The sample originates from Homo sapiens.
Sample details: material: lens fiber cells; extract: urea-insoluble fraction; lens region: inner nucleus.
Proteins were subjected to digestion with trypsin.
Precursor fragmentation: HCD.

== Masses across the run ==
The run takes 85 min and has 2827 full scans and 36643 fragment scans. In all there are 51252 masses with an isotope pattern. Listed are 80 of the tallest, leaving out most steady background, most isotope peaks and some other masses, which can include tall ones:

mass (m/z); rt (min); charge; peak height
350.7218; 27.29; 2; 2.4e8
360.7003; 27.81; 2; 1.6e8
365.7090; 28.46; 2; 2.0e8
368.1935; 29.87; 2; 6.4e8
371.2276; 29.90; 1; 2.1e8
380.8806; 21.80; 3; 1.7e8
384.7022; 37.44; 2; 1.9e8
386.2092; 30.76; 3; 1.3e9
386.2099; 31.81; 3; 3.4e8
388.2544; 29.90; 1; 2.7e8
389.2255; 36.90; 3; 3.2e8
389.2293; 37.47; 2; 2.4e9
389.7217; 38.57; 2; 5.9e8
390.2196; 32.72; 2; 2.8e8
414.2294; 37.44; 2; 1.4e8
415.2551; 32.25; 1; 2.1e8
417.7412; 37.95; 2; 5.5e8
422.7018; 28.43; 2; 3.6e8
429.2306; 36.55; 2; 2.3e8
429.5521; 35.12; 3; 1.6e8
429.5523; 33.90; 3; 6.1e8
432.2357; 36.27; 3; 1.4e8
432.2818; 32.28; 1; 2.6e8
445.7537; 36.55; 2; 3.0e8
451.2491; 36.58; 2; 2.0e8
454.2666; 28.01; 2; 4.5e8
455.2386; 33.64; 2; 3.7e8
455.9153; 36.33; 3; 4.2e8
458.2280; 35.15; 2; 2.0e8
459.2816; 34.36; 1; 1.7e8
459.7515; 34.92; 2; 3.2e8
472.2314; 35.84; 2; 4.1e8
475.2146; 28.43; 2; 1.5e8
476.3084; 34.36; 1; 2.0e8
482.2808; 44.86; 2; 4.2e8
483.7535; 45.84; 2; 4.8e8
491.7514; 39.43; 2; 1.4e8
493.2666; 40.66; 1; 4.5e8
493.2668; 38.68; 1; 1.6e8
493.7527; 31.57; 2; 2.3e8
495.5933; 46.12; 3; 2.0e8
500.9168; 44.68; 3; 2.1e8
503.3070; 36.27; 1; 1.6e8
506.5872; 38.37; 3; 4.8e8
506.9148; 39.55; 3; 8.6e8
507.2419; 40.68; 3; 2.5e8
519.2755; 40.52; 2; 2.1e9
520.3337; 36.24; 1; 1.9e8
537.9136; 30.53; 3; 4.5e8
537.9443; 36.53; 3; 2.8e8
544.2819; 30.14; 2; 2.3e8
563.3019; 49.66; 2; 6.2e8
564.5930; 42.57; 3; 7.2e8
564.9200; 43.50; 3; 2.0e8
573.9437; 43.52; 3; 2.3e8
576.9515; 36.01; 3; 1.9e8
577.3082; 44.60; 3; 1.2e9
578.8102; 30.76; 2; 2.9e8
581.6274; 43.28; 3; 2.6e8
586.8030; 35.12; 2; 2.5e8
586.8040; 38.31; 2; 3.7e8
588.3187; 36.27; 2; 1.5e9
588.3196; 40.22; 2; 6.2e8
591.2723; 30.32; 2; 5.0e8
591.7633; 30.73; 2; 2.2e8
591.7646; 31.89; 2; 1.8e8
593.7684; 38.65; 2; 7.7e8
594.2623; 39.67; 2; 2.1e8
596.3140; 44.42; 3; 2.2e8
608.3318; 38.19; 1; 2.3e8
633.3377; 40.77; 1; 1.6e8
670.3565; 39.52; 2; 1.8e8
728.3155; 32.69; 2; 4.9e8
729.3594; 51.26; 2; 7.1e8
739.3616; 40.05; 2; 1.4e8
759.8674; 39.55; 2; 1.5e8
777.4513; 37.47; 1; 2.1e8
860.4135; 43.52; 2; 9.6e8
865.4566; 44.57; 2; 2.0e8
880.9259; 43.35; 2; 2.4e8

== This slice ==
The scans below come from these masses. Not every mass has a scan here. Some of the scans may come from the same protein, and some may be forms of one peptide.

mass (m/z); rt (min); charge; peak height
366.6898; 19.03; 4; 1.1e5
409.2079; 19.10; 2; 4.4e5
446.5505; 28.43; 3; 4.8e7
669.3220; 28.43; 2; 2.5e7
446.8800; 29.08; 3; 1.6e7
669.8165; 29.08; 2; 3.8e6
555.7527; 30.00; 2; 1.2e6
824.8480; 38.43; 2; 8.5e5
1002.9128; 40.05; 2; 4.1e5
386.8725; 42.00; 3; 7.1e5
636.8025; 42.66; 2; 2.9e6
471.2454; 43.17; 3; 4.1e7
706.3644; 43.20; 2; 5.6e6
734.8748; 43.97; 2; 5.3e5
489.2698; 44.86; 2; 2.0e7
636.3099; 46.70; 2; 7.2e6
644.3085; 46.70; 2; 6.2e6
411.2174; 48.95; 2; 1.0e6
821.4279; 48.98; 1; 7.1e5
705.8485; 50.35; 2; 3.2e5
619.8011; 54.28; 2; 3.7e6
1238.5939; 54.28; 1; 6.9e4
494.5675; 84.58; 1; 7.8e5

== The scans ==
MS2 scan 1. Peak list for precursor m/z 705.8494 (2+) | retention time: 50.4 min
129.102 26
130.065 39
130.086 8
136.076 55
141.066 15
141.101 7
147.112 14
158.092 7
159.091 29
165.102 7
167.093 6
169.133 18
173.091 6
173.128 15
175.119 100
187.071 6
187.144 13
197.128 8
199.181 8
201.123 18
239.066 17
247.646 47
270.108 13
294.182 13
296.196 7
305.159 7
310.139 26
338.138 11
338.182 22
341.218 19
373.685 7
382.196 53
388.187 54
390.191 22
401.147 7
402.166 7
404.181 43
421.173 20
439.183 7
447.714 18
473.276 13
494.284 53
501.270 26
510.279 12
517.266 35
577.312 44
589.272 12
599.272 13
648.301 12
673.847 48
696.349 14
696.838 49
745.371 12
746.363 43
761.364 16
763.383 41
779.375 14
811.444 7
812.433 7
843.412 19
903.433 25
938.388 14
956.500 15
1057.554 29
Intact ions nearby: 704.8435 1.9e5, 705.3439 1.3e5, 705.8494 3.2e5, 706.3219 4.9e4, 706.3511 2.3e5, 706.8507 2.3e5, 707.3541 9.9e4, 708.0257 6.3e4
Peak identities: 136.08 (Imm-Y), 158.09 (y1-NH3), 175.12 (y1), 270.11 (internal PGD), 373.69 (y6-NH3++), 382.20 (y6++), 388.19 (b3), 473.28 (a4), 494.28 (y3), 501.27 (b4), 589.27 (internal PGDYR), 648.30 (b5), 673.85 (p-CH4SO++), 696.84 (p-H2O++), 746.36 (y6-NH3), 763.38 (y6)
Proposed peptide: [-17.0265]-QYLLM[+15.9949]PGDYRR (strong)
From: Gamma-crystallin D (CRYGD, P07320)

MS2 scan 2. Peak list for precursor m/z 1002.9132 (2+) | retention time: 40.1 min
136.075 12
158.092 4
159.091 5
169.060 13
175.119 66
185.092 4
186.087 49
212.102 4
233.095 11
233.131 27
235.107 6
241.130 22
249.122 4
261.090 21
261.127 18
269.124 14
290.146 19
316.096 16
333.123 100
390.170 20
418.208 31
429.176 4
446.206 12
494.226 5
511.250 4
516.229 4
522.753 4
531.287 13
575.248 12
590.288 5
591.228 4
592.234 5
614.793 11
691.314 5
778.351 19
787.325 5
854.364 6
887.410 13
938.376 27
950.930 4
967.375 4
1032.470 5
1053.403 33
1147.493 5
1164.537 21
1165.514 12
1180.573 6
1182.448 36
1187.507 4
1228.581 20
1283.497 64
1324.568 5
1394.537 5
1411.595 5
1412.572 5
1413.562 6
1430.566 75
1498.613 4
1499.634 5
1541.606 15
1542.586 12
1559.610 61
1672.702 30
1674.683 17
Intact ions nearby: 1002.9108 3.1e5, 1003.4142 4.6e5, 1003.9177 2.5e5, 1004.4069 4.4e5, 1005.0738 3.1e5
Peak identities: 158.09 (a2), 169.06 (b2-NH3), 175.12 (y1), 186.09 (b2), 233.13 (internal M[+15.9949]I-CO), 249.12 (internal FT), 261.13 (internal M[+15.9949]I), 269.12 (b3-CH4SO), 290.15 (y2), 316.10 (b3-NH3), 333.12 (b3), 390.17 (internal M[+15.9949]IE), 418.21 (y3), 429.18 (b4-NH3), 446.21 (b4), 511.25 (b5-CH4SO), 531.29 (y4), 575.25 (b5), 691.31 (y5), 778.35 (y6), 938.38 (y7), 1053.40 (y8), 1182.45 (y9), 1283.50 (y10), 1430.57 (y11), 1541.61 (y12-H2O), 1542.59 (y12-NH3), 1559.61 (y12), 1672.70 (y13)
Proposed peptide: GQM[+15.9949]IEFTEDC[+57.0215]SC[+57.0215]LQDR (very strong)
From: Gamma-crystallin D (CRYGD, P07320)

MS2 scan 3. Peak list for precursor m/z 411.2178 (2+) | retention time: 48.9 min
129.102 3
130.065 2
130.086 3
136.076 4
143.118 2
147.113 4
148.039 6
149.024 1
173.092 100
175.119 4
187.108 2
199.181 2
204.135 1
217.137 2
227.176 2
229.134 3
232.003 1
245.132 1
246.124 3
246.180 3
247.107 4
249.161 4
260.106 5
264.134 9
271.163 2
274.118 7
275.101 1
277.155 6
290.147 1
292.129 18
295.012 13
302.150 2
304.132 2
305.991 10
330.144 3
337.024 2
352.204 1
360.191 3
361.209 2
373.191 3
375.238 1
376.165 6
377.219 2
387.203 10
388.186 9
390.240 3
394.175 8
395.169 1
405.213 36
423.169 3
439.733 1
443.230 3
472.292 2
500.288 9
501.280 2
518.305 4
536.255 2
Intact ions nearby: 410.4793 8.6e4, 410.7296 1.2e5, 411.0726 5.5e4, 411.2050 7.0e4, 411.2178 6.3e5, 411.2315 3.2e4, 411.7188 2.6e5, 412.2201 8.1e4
Peak identities: 136.08 (Imm-Y), 173.09 (y2), 199.18 (internal LL-CO), 217.14 (internal LM-CO), 227.18 (internal LL), 245.13 (internal LM), 249.16 (internal YL-CO), 264.13 (a2), 274.12 (b2-H2O), 275.10 (b2-NH3), 277.16 (internal YL), 292.13 (b2), 304.13 (y3), 377.22 (a3), 387.20 (b3-H2O), 388.19 (b3-NH3), 390.24 (internal YLL), 405.21 (b3), 500.29 (b4-H2O)
Proposed peptide: QYLLMPG (strong)
From: Gamma-crystallin D (CRYGD, P07320)

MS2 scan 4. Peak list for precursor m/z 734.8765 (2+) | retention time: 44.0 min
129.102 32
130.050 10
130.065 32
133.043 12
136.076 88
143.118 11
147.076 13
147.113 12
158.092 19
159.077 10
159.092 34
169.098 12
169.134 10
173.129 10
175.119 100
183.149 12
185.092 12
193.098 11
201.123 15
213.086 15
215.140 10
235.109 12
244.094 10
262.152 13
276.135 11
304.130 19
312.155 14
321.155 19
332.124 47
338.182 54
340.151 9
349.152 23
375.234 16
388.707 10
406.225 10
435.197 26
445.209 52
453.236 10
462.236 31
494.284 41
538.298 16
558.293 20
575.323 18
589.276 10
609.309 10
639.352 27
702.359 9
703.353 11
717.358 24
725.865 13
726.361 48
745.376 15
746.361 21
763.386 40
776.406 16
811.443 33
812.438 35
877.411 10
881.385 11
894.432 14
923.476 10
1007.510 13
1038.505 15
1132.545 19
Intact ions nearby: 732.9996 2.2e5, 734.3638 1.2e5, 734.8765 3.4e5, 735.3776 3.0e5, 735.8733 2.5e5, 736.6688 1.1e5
Relative to scan 1, this peptide measures about 58.05 Da heavier. Shared peaks include scan 1's y1, y3 and y6.
Peak identities: 136.08 (Imm-Y), 158.09 (a1), 175.12 (y1), 321.16 (a2), 332.12 (b2-NH3), 349.15 (b2), 435.20 (internal DYR), 445.21 (b3-NH3), 462.24 (b3), 494.28 (y3), 558.29 (b4-NH3), 575.32 (b4), 589.28 (internal PGDYR), 609.31 (y4), 725.87 (p-H2O++), 726.36 (p-NH3++), 745.38 (y6-H2O), 746.36 (y6-NH3), 763.39 (y6), 877.41 (y7-NH3), 894.43 (y7), 1007.51 (y8)
Proposed peptide: [+57.0215]-QYLLMPGDYRR (weak); else [+57.0215]-QYLLMPGDRYR (very weak)
From: Gamma-crystallin D (CRYGD, P07320), if the peptide is right

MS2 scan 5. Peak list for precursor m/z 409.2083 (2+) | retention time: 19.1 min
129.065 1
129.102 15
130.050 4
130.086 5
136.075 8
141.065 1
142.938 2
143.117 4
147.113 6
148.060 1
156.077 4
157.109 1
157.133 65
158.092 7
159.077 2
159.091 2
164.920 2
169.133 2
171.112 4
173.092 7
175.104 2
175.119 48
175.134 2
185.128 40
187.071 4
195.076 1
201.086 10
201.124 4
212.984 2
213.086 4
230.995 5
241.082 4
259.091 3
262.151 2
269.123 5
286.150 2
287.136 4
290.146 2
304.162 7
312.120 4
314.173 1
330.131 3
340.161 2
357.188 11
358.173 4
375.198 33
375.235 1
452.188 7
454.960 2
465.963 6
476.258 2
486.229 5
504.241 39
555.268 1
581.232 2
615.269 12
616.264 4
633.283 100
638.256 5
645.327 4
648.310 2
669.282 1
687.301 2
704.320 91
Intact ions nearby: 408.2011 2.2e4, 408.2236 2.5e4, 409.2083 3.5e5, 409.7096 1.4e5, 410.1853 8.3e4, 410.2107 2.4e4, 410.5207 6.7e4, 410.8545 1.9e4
Peak identities: 157.11 (y1-H2O), 157.13 (a2), 158.09 (y1-NH3), 173.09 (internal AE-CO), 175.12 (y1), 185.13 (b2), 201.09 (internal AE), 241.08 (internal EQ[+0.9840]-H2O), 259.09 (internal EQ[+0.9840]), 286.15 (y2-H2O), 287.14 (y2-NH3), 304.16 (y2), 312.12 (internal AEQ[+0.9840]-H2O), 314.17 (b3), 330.13 (internal AEQ[+0.9840]), 357.19 (y3-H2O), 358.17 (y3-NH3), 375.20 (y3), 486.23 (y4-H2O), 504.24 (y4), 615.27 (y5-H2O), 633.28 (y5), 704.32 (y6)
Proposed peptide: LAEQ[+0.9840]AER (very strong)
From: 14-3-3 protein gamma (YWHAG, P61981) (or a close relative)

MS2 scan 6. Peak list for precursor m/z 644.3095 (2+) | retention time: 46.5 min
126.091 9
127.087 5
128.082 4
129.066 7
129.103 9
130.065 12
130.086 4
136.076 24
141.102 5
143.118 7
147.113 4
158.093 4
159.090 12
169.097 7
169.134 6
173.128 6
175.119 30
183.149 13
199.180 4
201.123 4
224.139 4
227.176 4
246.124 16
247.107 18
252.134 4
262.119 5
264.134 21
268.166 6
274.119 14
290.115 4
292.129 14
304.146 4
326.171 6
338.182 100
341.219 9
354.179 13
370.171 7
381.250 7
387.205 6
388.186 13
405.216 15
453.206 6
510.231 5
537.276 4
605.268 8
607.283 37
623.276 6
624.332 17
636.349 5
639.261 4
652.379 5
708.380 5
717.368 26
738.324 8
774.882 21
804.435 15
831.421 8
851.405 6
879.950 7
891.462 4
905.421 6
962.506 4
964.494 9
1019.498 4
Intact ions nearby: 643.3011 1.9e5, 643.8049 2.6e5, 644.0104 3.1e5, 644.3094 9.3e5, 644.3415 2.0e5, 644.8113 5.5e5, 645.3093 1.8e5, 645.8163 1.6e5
Peak identities: 136.08 (Imm-Y), 158.09 (y1-NH3), 175.12 (y1), 264.13 (a2), 274.12 (b2-H2O), 292.13 (b2), 338.18 (y2), 387.21 (b3-H2O), 388.19 (b3-NH3), 405.22 (b3), 453.21 (y3), 510.23 (y4), 537.28 (internal YLLM[+15.9949]), 605.27 (y5-H2O), 623.28 (y5)
Proposed peptide: QYLLM[+15.9949]P[+15.9949]GDYR (weak)
From: Gamma-crystallin D (CRYGD, P07320), if the peptide is right

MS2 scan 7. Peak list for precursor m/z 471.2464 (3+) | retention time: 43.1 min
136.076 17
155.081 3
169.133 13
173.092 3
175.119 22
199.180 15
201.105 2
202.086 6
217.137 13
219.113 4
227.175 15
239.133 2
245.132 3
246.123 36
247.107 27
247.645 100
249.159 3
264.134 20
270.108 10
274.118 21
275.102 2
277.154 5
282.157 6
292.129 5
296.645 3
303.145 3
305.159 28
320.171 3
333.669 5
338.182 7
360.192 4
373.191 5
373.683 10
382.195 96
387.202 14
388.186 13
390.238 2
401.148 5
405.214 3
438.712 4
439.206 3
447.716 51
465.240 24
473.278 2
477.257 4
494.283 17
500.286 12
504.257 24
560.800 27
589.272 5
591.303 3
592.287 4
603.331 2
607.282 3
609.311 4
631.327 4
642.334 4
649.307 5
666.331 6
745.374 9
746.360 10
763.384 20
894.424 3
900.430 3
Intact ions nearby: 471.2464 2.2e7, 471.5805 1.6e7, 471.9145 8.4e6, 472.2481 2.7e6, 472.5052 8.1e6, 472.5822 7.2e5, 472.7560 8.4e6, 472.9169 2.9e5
Against scan 3, this peptide measures about 590.30 Da heavier. The peaks in common include scan 3's b2 and b3. Moved by the same mass: scan 3's y2 to 763.38 (y6 here), y3 to 894.42 (y7 here).
Peak identities: 136.08 (Imm-Y), 155.08 (internal PG), 175.12 (y1), 199.18 (internal LL-CO), 217.14 (internal LM-CO), 227.18 (internal LL), 239.13 (y3-NH3++), 245.13 (internal LM), 247.65 (y3++), 249.16 (internal YL-CO), 264.13 (a2), 270.11 (internal PGD), 274.12 (b2-H2O), 275.10 (b2-NH3), 277.15 (internal YL), 292.13 (b2), 296.65 (y4-NH3++), 305.16 (y4++), 320.17 (internal YR), 333.67 (y5++), 373.19 (y6-H2O++), 373.68 (y6-NH3++), 382.20 (y6++), 387.20 (b3-H2O), 388.19 (b3-NH3), 390.24 (internal YLL), 401.15 (internal MPGD), 405.21 (b3), 438.71 (y7-H2O++), 439.21 (y7-NH3++), 447.72 (y7++), 465.24 (p-H2O+++), 477.26 (y3-NH3), 494.28 (y3), 500.29 (b4-H2O), 504.26 (y8++), 560.80 (y9++), 589.27 (internal PGDYR), 591.30 (y4-H2O), 592.29 (y4-NH3), 609.31 (y4), 631.33 (b5-H2O), 642.33 (y10++), 649.31 (y5-NH3), 666.33 (y5), 745.37 (y6-H2O), 746.36 (y6-NH3), 763.38 (y6), 894.42 (y7), 900.43 (b8-H2O)
Proposed peptide: QYLLMPGDYRR (very strong)
From: Gamma-crystallin D (CRYGD, P07320)

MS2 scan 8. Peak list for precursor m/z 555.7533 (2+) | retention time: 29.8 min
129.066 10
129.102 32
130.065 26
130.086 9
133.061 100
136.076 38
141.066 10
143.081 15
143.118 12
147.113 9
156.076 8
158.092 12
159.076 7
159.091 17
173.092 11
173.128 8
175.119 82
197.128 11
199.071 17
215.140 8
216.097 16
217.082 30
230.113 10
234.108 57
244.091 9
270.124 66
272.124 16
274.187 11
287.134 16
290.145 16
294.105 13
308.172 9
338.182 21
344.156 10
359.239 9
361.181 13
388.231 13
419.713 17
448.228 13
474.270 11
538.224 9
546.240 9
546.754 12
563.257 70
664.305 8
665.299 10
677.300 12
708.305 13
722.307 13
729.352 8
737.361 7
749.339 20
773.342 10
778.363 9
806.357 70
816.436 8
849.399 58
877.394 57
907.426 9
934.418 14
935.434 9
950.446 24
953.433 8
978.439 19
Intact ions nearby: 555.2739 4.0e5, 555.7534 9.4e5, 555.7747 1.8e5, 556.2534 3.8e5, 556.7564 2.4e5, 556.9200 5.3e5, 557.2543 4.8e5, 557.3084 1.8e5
Peak identities: 129.07 (internal GA), 133.06 (y1), 136.08 (Imm-Y), 159.09 (Imm-W), 173.09 (internal AT), 216.10 (y2-H2O), 217.08 (y2-NH3), 230.11 (internal GAT), 234.11 (y2), 244.09 (internal QD), 287.13 (y3-H2O), 344.16 (y4-H2O), 448.23 (b3), 563.26 (b4), 749.34 (b5), 778.36 (a6), 806.36 (b6), 849.40 (a7), 877.39 (b7), 950.45 (a8), 978.44 (b8)
Proposed peptide: RYQDWGATN (very strong)
From: Gamma-crystallin D (CRYGD, P07320)

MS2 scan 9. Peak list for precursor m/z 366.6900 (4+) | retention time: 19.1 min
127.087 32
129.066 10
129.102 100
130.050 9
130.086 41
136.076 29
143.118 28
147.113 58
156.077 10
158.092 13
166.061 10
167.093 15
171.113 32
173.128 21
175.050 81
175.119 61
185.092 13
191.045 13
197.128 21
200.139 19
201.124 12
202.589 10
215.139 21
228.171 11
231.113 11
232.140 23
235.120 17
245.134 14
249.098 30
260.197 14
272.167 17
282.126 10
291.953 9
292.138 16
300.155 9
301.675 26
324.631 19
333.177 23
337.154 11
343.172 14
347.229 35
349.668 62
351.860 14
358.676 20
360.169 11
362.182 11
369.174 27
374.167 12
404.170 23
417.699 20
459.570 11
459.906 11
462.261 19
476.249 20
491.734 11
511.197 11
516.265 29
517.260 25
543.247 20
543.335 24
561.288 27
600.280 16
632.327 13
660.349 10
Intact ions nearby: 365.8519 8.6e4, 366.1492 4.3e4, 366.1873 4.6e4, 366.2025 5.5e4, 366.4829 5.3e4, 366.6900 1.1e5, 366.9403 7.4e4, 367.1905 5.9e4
Peak identities: 158.09 (y1-NH3), 175.12 (y1), 202.59 (b3++), 360.17 (y6-H2O++), 362.18 (p-H2O++++), 369.17 (y6++), 404.17 (b3), 417.70 (y7++), 459.57 (y11+++), 459.91 (y11+++ isotope), 476.25 (b8++), 517.26 (b4), 600.28 (y5)
Proposed peptide: SC[+57.0215]RLIPHSGSH[+57.0215]R (moderate)
From: Gamma-crystallin D (CRYGD, P07320), if the peptide is right

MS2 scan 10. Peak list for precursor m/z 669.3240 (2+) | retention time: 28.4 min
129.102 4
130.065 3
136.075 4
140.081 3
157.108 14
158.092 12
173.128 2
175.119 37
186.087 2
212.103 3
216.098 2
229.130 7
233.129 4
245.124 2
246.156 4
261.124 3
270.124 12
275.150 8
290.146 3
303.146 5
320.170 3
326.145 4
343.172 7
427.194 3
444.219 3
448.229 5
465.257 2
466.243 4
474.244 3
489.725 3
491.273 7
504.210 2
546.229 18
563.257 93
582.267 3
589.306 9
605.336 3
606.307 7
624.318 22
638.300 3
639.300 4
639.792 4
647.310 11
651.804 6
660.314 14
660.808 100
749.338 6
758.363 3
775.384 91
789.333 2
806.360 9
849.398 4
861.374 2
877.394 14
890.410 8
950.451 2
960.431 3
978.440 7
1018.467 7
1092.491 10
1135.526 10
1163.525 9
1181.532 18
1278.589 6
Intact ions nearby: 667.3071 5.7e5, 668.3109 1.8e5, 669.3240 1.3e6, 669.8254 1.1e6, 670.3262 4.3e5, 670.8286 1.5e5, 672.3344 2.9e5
Relative to scan 8, the neutral mass is about 227.14 Da heavier. The peaks in common include scan 8's b3, b4, b5, b6, b7 and b8.
Peak identities: 136.08 (Imm-Y), 157.11 (y1-H2O), 158.09 (y1-NH3), 175.12 (y1), 186.09 (internal NA), 216.10 (internal TN), 229.13 (y2-NH3), 246.16 (y2), 303.15 (b2-NH3), 320.17 (b2), 343.17 (y3-NH3), 444.22 (y4-NH3), 448.23 (b3), 489.73 (b8++), 546.23 (b4-NH3), 563.26 (b4), 582.27 (b10++), 589.31 (y6), 660.31 (p-H2O++), 660.81 (p-NH3++), 749.34 (b5), 758.36 (y7-NH3), 775.38 (y7), 789.33 (b6-NH3), 806.36 (b6), 849.40 (a7), 877.39 (b7), 890.41 (y8), 950.45 (a8), 960.43 (b8-H2O), 978.44 (b8), 1018.47 (y9), 1092.49 (b9), 1135.53 (a10), 1163.53 (b10), 1181.53 (y10)
Proposed peptide: RYQDWGATNAR (very strong)
From: Gamma-crystallin D (CRYGD, P07320)

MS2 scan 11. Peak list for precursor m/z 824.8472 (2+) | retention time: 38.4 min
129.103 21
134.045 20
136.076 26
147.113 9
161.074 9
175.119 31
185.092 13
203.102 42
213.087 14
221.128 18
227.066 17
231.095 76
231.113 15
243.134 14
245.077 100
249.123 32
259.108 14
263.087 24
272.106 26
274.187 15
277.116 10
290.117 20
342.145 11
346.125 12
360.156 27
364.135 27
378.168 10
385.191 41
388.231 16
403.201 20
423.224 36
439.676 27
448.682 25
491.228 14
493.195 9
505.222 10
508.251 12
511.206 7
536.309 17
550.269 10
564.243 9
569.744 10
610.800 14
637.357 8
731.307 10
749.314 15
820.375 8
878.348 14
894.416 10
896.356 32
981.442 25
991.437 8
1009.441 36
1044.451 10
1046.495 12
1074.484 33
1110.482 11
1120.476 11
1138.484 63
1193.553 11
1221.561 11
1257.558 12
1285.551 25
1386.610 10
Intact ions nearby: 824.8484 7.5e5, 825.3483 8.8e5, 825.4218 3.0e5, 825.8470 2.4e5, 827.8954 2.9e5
Peak identities: 134.05 (y1), 136.08 (Imm-Y), 203.10 (internal TE-CO), 213.09 (internal TE-H2O), 221.13 (internal FT-CO), 227.07 (b2-H2O), 231.10 (internal TE), 231.11 (internal FT-H2O), 243.13 (internal IE), 245.08 (b2), 249.12 (internal FT), 259.11 (internal EF-H2O), 263.09 (y2), 277.12 (internal EF), 346.13 (y3-H2O), 360.16 (internal EFT-H2O), 364.14 (y3), 378.17 (internal EFT), 439.68 (b7-H2O++), 448.68 (b7++), 493.20 (y4-H2O), 505.22 (b8++), 511.21 (y4), 564.24 (b4), 569.74 (b9++), 731.31 (b6-H2O), 749.31 (b6), 878.35 (b7-H2O), 896.36 (b7), 981.44 (a8), 991.44 (b8-H2O), 1009.44 (b8), 1074.48 (b9-CH4SO), 1110.48 (a9), 1120.48 (b9-H2O), 1138.48 (b9), 1221.56 (b10-CH4SO), 1257.56 (a10), 1285.55 (b10), 1386.61 (b11)
Proposed peptide: EDYRGQM[+15.9949]IEFTED (very strong)
From: Gamma-crystallin D (CRYGD, P07320)

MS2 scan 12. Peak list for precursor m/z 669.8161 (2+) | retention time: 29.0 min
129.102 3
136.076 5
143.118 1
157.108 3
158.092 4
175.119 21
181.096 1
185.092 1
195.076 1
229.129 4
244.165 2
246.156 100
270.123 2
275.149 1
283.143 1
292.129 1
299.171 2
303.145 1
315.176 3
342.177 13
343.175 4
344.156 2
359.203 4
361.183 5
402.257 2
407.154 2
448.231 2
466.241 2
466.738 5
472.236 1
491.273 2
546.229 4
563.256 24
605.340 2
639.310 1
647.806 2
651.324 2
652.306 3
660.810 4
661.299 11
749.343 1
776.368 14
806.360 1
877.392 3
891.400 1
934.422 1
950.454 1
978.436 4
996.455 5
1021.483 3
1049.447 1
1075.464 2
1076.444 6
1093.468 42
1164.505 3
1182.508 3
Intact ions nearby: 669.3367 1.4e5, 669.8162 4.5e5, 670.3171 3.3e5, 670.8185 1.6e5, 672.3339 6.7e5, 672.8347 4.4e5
Relative to scan 10, this peptide measures about 0.98 Da heavier. The peaks in common include that scan's b3, b4, b5, b6, b7, b8, y1 and y2. Shifted by that mass: scan 10's b9 to 1093.47, b10 to 1164.51, y7 to 776.37, y8 to 891.40, y10 to 1182.51.
Peak identities: 136.08 (Imm-Y), 157.11 (y1-H2O), 158.09 (y1-NH3), 175.12 (y1), 229.13 (y2-NH3), 246.16 (y2), 292.13 (internal YQ), 303.15 (b2-NH3), 343.18 (y3-H2O), 344.16 (y3-NH3), 361.18 (y3), 407.15 (internal YQD), 448.23 (b3), 546.23 (b4-NH3), 563.26 (b4), 660.81 (p-H2O++), 661.30 (p-NH3++), 749.34 (b5), 776.37 (y7), 806.36 (b6), 877.39 (b7), 891.40 (y8), 978.44 (b8), 1075.46 (b9-H2O), 1076.44 (b9-NH3), 1093.47 (b9), 1164.51 (b10), 1182.51 (y10)
Proposed peptide: RYQDWGATN[+0.9840]AR (very strong)
From: Gamma-crystallin D (CRYGD, P07320)

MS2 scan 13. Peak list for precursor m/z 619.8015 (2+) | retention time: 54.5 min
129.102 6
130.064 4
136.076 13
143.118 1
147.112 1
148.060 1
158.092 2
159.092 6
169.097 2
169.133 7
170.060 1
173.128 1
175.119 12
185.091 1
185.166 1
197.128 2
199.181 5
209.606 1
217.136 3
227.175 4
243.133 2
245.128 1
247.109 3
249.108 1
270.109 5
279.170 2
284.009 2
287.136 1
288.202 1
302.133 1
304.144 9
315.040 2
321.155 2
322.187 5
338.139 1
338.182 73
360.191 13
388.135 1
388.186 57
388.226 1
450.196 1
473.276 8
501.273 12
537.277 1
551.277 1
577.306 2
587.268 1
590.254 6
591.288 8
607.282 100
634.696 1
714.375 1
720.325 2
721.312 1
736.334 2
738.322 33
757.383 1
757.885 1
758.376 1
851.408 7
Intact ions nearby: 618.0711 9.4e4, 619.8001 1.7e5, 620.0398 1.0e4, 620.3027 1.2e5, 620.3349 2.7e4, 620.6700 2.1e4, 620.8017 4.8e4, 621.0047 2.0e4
Compared with scan 1, the neutral mass is about 172.10 Da lighter. Recurring here: that scan's b3, b4 and y1.
Peak identities: 136.08 (Imm-Y), 158.09 (y1-NH3), 175.12 (y1), 199.18 (internal LL-CO), 227.18 (internal LL), 247.11 (a2), 270.11 (internal PGD), 304.14 (y5++), 321.16 (y2-NH3), 338.18 (y2), 360.19 (a3), 388.19 (b3), 473.28 (a4), 501.27 (b4), 590.25 (y5-NH3), 607.28 (y5), 738.32 (y6), 851.41 (y7)
Proposed peptide: [-17.0265]-QYLLMPGDYR (very strong)
From: Gamma-crystallin D (CRYGD, P07320)

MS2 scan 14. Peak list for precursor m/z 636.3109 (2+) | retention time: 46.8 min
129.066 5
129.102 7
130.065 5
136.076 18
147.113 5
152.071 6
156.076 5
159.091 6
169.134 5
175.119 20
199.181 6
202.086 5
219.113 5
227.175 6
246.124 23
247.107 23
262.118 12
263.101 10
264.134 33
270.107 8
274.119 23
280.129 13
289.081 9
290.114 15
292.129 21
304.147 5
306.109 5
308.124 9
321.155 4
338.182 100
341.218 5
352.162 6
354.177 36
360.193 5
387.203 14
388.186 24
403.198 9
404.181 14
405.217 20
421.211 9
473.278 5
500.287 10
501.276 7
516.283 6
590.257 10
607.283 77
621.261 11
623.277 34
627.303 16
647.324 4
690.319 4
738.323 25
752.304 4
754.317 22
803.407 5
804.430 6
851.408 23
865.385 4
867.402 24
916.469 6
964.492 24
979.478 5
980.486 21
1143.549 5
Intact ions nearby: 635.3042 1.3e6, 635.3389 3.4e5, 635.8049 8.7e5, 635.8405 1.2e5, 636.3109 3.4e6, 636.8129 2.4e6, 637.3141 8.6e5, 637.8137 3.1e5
Against scan 13, the neutral mass is about 33.02 Da heavier. The peaks in common include that scan's y1, y2, y5 and y5++.
Peak identities: 136.08 (Imm-Y), 175.12 (y1), 199.18 (internal LL-CO), 227.18 (internal LL), 264.13 (a2), 270.11 (internal PGD), 274.12 (b2-H2O), 292.13 (b2), 304.15 (y5++), 321.16 (y2-NH3), 338.18 (y2), 387.20 (b3-H2O), 388.19 (b3-NH3), 405.22 (b3), 500.29 (b4-H2O), 501.28 (b4-NH3), 590.26 (y5-NH3), 607.28 (y5), 627.30 (p-H2O++), 647.32 (b5-H2O), 690.32 (y6-CH4SO), 754.32 (y6), 803.41 (y7-CH4SO), 867.40 (y7), 980.49 (y8), 1143.55 (y9)
Proposed peptide: QYLLM[+15.9949]PGDYR (very strong)
From: Gamma-crystallin D (CRYGD, P07320)

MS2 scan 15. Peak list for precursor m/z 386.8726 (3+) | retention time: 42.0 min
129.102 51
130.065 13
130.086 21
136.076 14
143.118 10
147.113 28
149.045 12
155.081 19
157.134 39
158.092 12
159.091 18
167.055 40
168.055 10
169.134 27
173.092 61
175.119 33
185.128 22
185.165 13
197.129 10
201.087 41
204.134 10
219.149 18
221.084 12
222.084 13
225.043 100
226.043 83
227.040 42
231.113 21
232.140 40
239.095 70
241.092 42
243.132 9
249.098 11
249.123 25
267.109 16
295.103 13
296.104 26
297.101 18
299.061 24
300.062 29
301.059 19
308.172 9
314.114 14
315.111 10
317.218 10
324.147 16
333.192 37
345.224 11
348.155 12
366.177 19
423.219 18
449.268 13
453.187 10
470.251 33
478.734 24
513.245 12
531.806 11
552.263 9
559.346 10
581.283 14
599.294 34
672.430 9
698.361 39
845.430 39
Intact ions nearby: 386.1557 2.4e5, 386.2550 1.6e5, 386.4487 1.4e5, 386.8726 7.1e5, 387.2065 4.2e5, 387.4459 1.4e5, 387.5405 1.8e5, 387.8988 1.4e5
Peak identities: 129.10 (y1-H2O), 130.09 (y1-NH3), 147.11 (y1), 157.13 (a2), 159.09 (Imm-W), 185.13 (b2), 333.19 (y2), 348.16 (internal AQ[+0.9840]F), 366.18 (internal VEH), 423.22 (y6++), 453.19 (internal EHW), 470.25 (y3), 478.73 (y7-H2O++), 513.25 (internal FVEH), 581.28 (y4-H2O), 599.29 (y4), 698.36 (y5), 845.43 (y6)
Proposed peptide: LAQ[+0.9840]FVEHWK (strong); else LAQFVEHWK via the M+1 peak (very weak)
From: Spectrin alpha chain, non-erythrocytic 1 (SPTAN1, Q13813)

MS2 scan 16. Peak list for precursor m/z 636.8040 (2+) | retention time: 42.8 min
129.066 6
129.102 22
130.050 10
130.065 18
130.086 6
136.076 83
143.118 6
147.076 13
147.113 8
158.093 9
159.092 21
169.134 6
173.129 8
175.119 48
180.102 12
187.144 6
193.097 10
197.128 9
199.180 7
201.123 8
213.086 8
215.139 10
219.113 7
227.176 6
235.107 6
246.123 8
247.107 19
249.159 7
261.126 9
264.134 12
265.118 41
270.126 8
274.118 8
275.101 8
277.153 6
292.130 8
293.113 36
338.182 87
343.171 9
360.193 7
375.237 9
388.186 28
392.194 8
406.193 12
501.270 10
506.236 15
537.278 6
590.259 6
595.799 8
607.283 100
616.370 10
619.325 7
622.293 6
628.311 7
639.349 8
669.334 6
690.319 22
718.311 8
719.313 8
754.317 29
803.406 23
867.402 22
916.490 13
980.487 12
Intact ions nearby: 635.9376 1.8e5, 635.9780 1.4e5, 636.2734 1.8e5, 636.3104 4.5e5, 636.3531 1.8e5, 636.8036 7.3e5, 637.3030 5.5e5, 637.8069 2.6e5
Compared with scan 14, this peptide measures about 0.99 Da heavier. Shared peaks include scan 14's y1, y2, y5, y6, y7 and y8. Moved by the same mass: that scan's b2 to 293.11, b3 to 406.19.
Peak identities: 136.08 (Imm-Y), 158.09 (y1-NH3), 175.12 (y1), 199.18 (internal LL-CO), 227.18 (internal LL), 249.16 (internal YL-CO), 261.13 (internal LM[+15.9949]), 265.12 (a2), 275.10 (b2-H2O), 277.15 (internal YL), 293.11 (b2), 338.18 (y2), 388.19 (b3-H2O), 406.19 (b3), 501.27 (b4-H2O), 537.28 (internal YLLM[+15.9949]), 590.26 (y5-NH3), 607.28 (y5), 690.32 (y6-CH4SO), 754.32 (y6), 803.41 (y7-CH4SO), 867.40 (y7), 916.49 (y8-CH4SO), 980.49 (y8)
Proposed peptide: Q[+0.9840]YLLM[+15.9949]PGDYR (very strong)
From: Gamma-crystallin D (CRYGD, P07320)

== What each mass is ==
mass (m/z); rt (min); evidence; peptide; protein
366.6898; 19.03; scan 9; SC[+57.0215]RLIPHSGSH[+57.0215]R (uncertain); CRYGD, if the peptide is right
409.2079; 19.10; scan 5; LAEQ[+0.9840]AER; YWHAG (or a close relative)
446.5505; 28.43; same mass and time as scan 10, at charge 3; RYQDWGATNAR; CRYGD
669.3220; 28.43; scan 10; RYQDWGATNAR; CRYGD
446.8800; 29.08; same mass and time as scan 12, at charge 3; RYQDWGATN[+0.9840]AR; CRYGD
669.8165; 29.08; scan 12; RYQDWGATN[+0.9840]AR; CRYGD
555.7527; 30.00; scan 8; RYQDWGATN; CRYGD
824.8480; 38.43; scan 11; EDYRGQM[+15.9949]IEFTED; CRYGD
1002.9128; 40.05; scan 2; GQM[+15.9949]IEFTEDC[+57.0215]SC[+57.0215]LQDR; CRYGD
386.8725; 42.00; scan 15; LAQ[+0.9840]FVEHWK; SPTAN1
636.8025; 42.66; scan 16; Q[+0.9840]YLLM[+15.9949]PGDYR; CRYGD
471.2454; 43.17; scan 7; QYLLMPGDYRR; CRYGD
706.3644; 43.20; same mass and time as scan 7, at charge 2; QYLLMPGDYRR; CRYGD
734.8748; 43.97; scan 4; [+57.0215]-QYLLMPGDYRR (uncertain); CRYGD, if the peptide is right
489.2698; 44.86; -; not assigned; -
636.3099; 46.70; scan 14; QYLLM[+15.9949]PGDYR; CRYGD
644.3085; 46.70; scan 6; QYLLM[+15.9949]P[+15.9949]GDYR (only a guess); CRYGD, if the peptide is right
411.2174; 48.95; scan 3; QYLLMPG; CRYGD
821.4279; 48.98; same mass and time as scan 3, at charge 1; QYLLMPG; CRYGD
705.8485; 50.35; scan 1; [-17.0265]-QYLLM[+15.9949]PGDYRR; CRYGD
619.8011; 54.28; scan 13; [-17.0265]-QYLLMPGDYR; CRYGD
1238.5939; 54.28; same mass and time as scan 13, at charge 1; [-17.0265]-QYLLMPGDYR; CRYGD
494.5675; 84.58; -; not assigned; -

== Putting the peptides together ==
- Scans 1, 2, 3, 7, 8, 10, 11, 12, 13, 14 and 16: 7 peptides of Gamma-crystallin D (CRYGD, P07320). These scans cover residues 96-115 and 143-163 of its 174 residues. Scans 4, 6 and 9 may belong here too.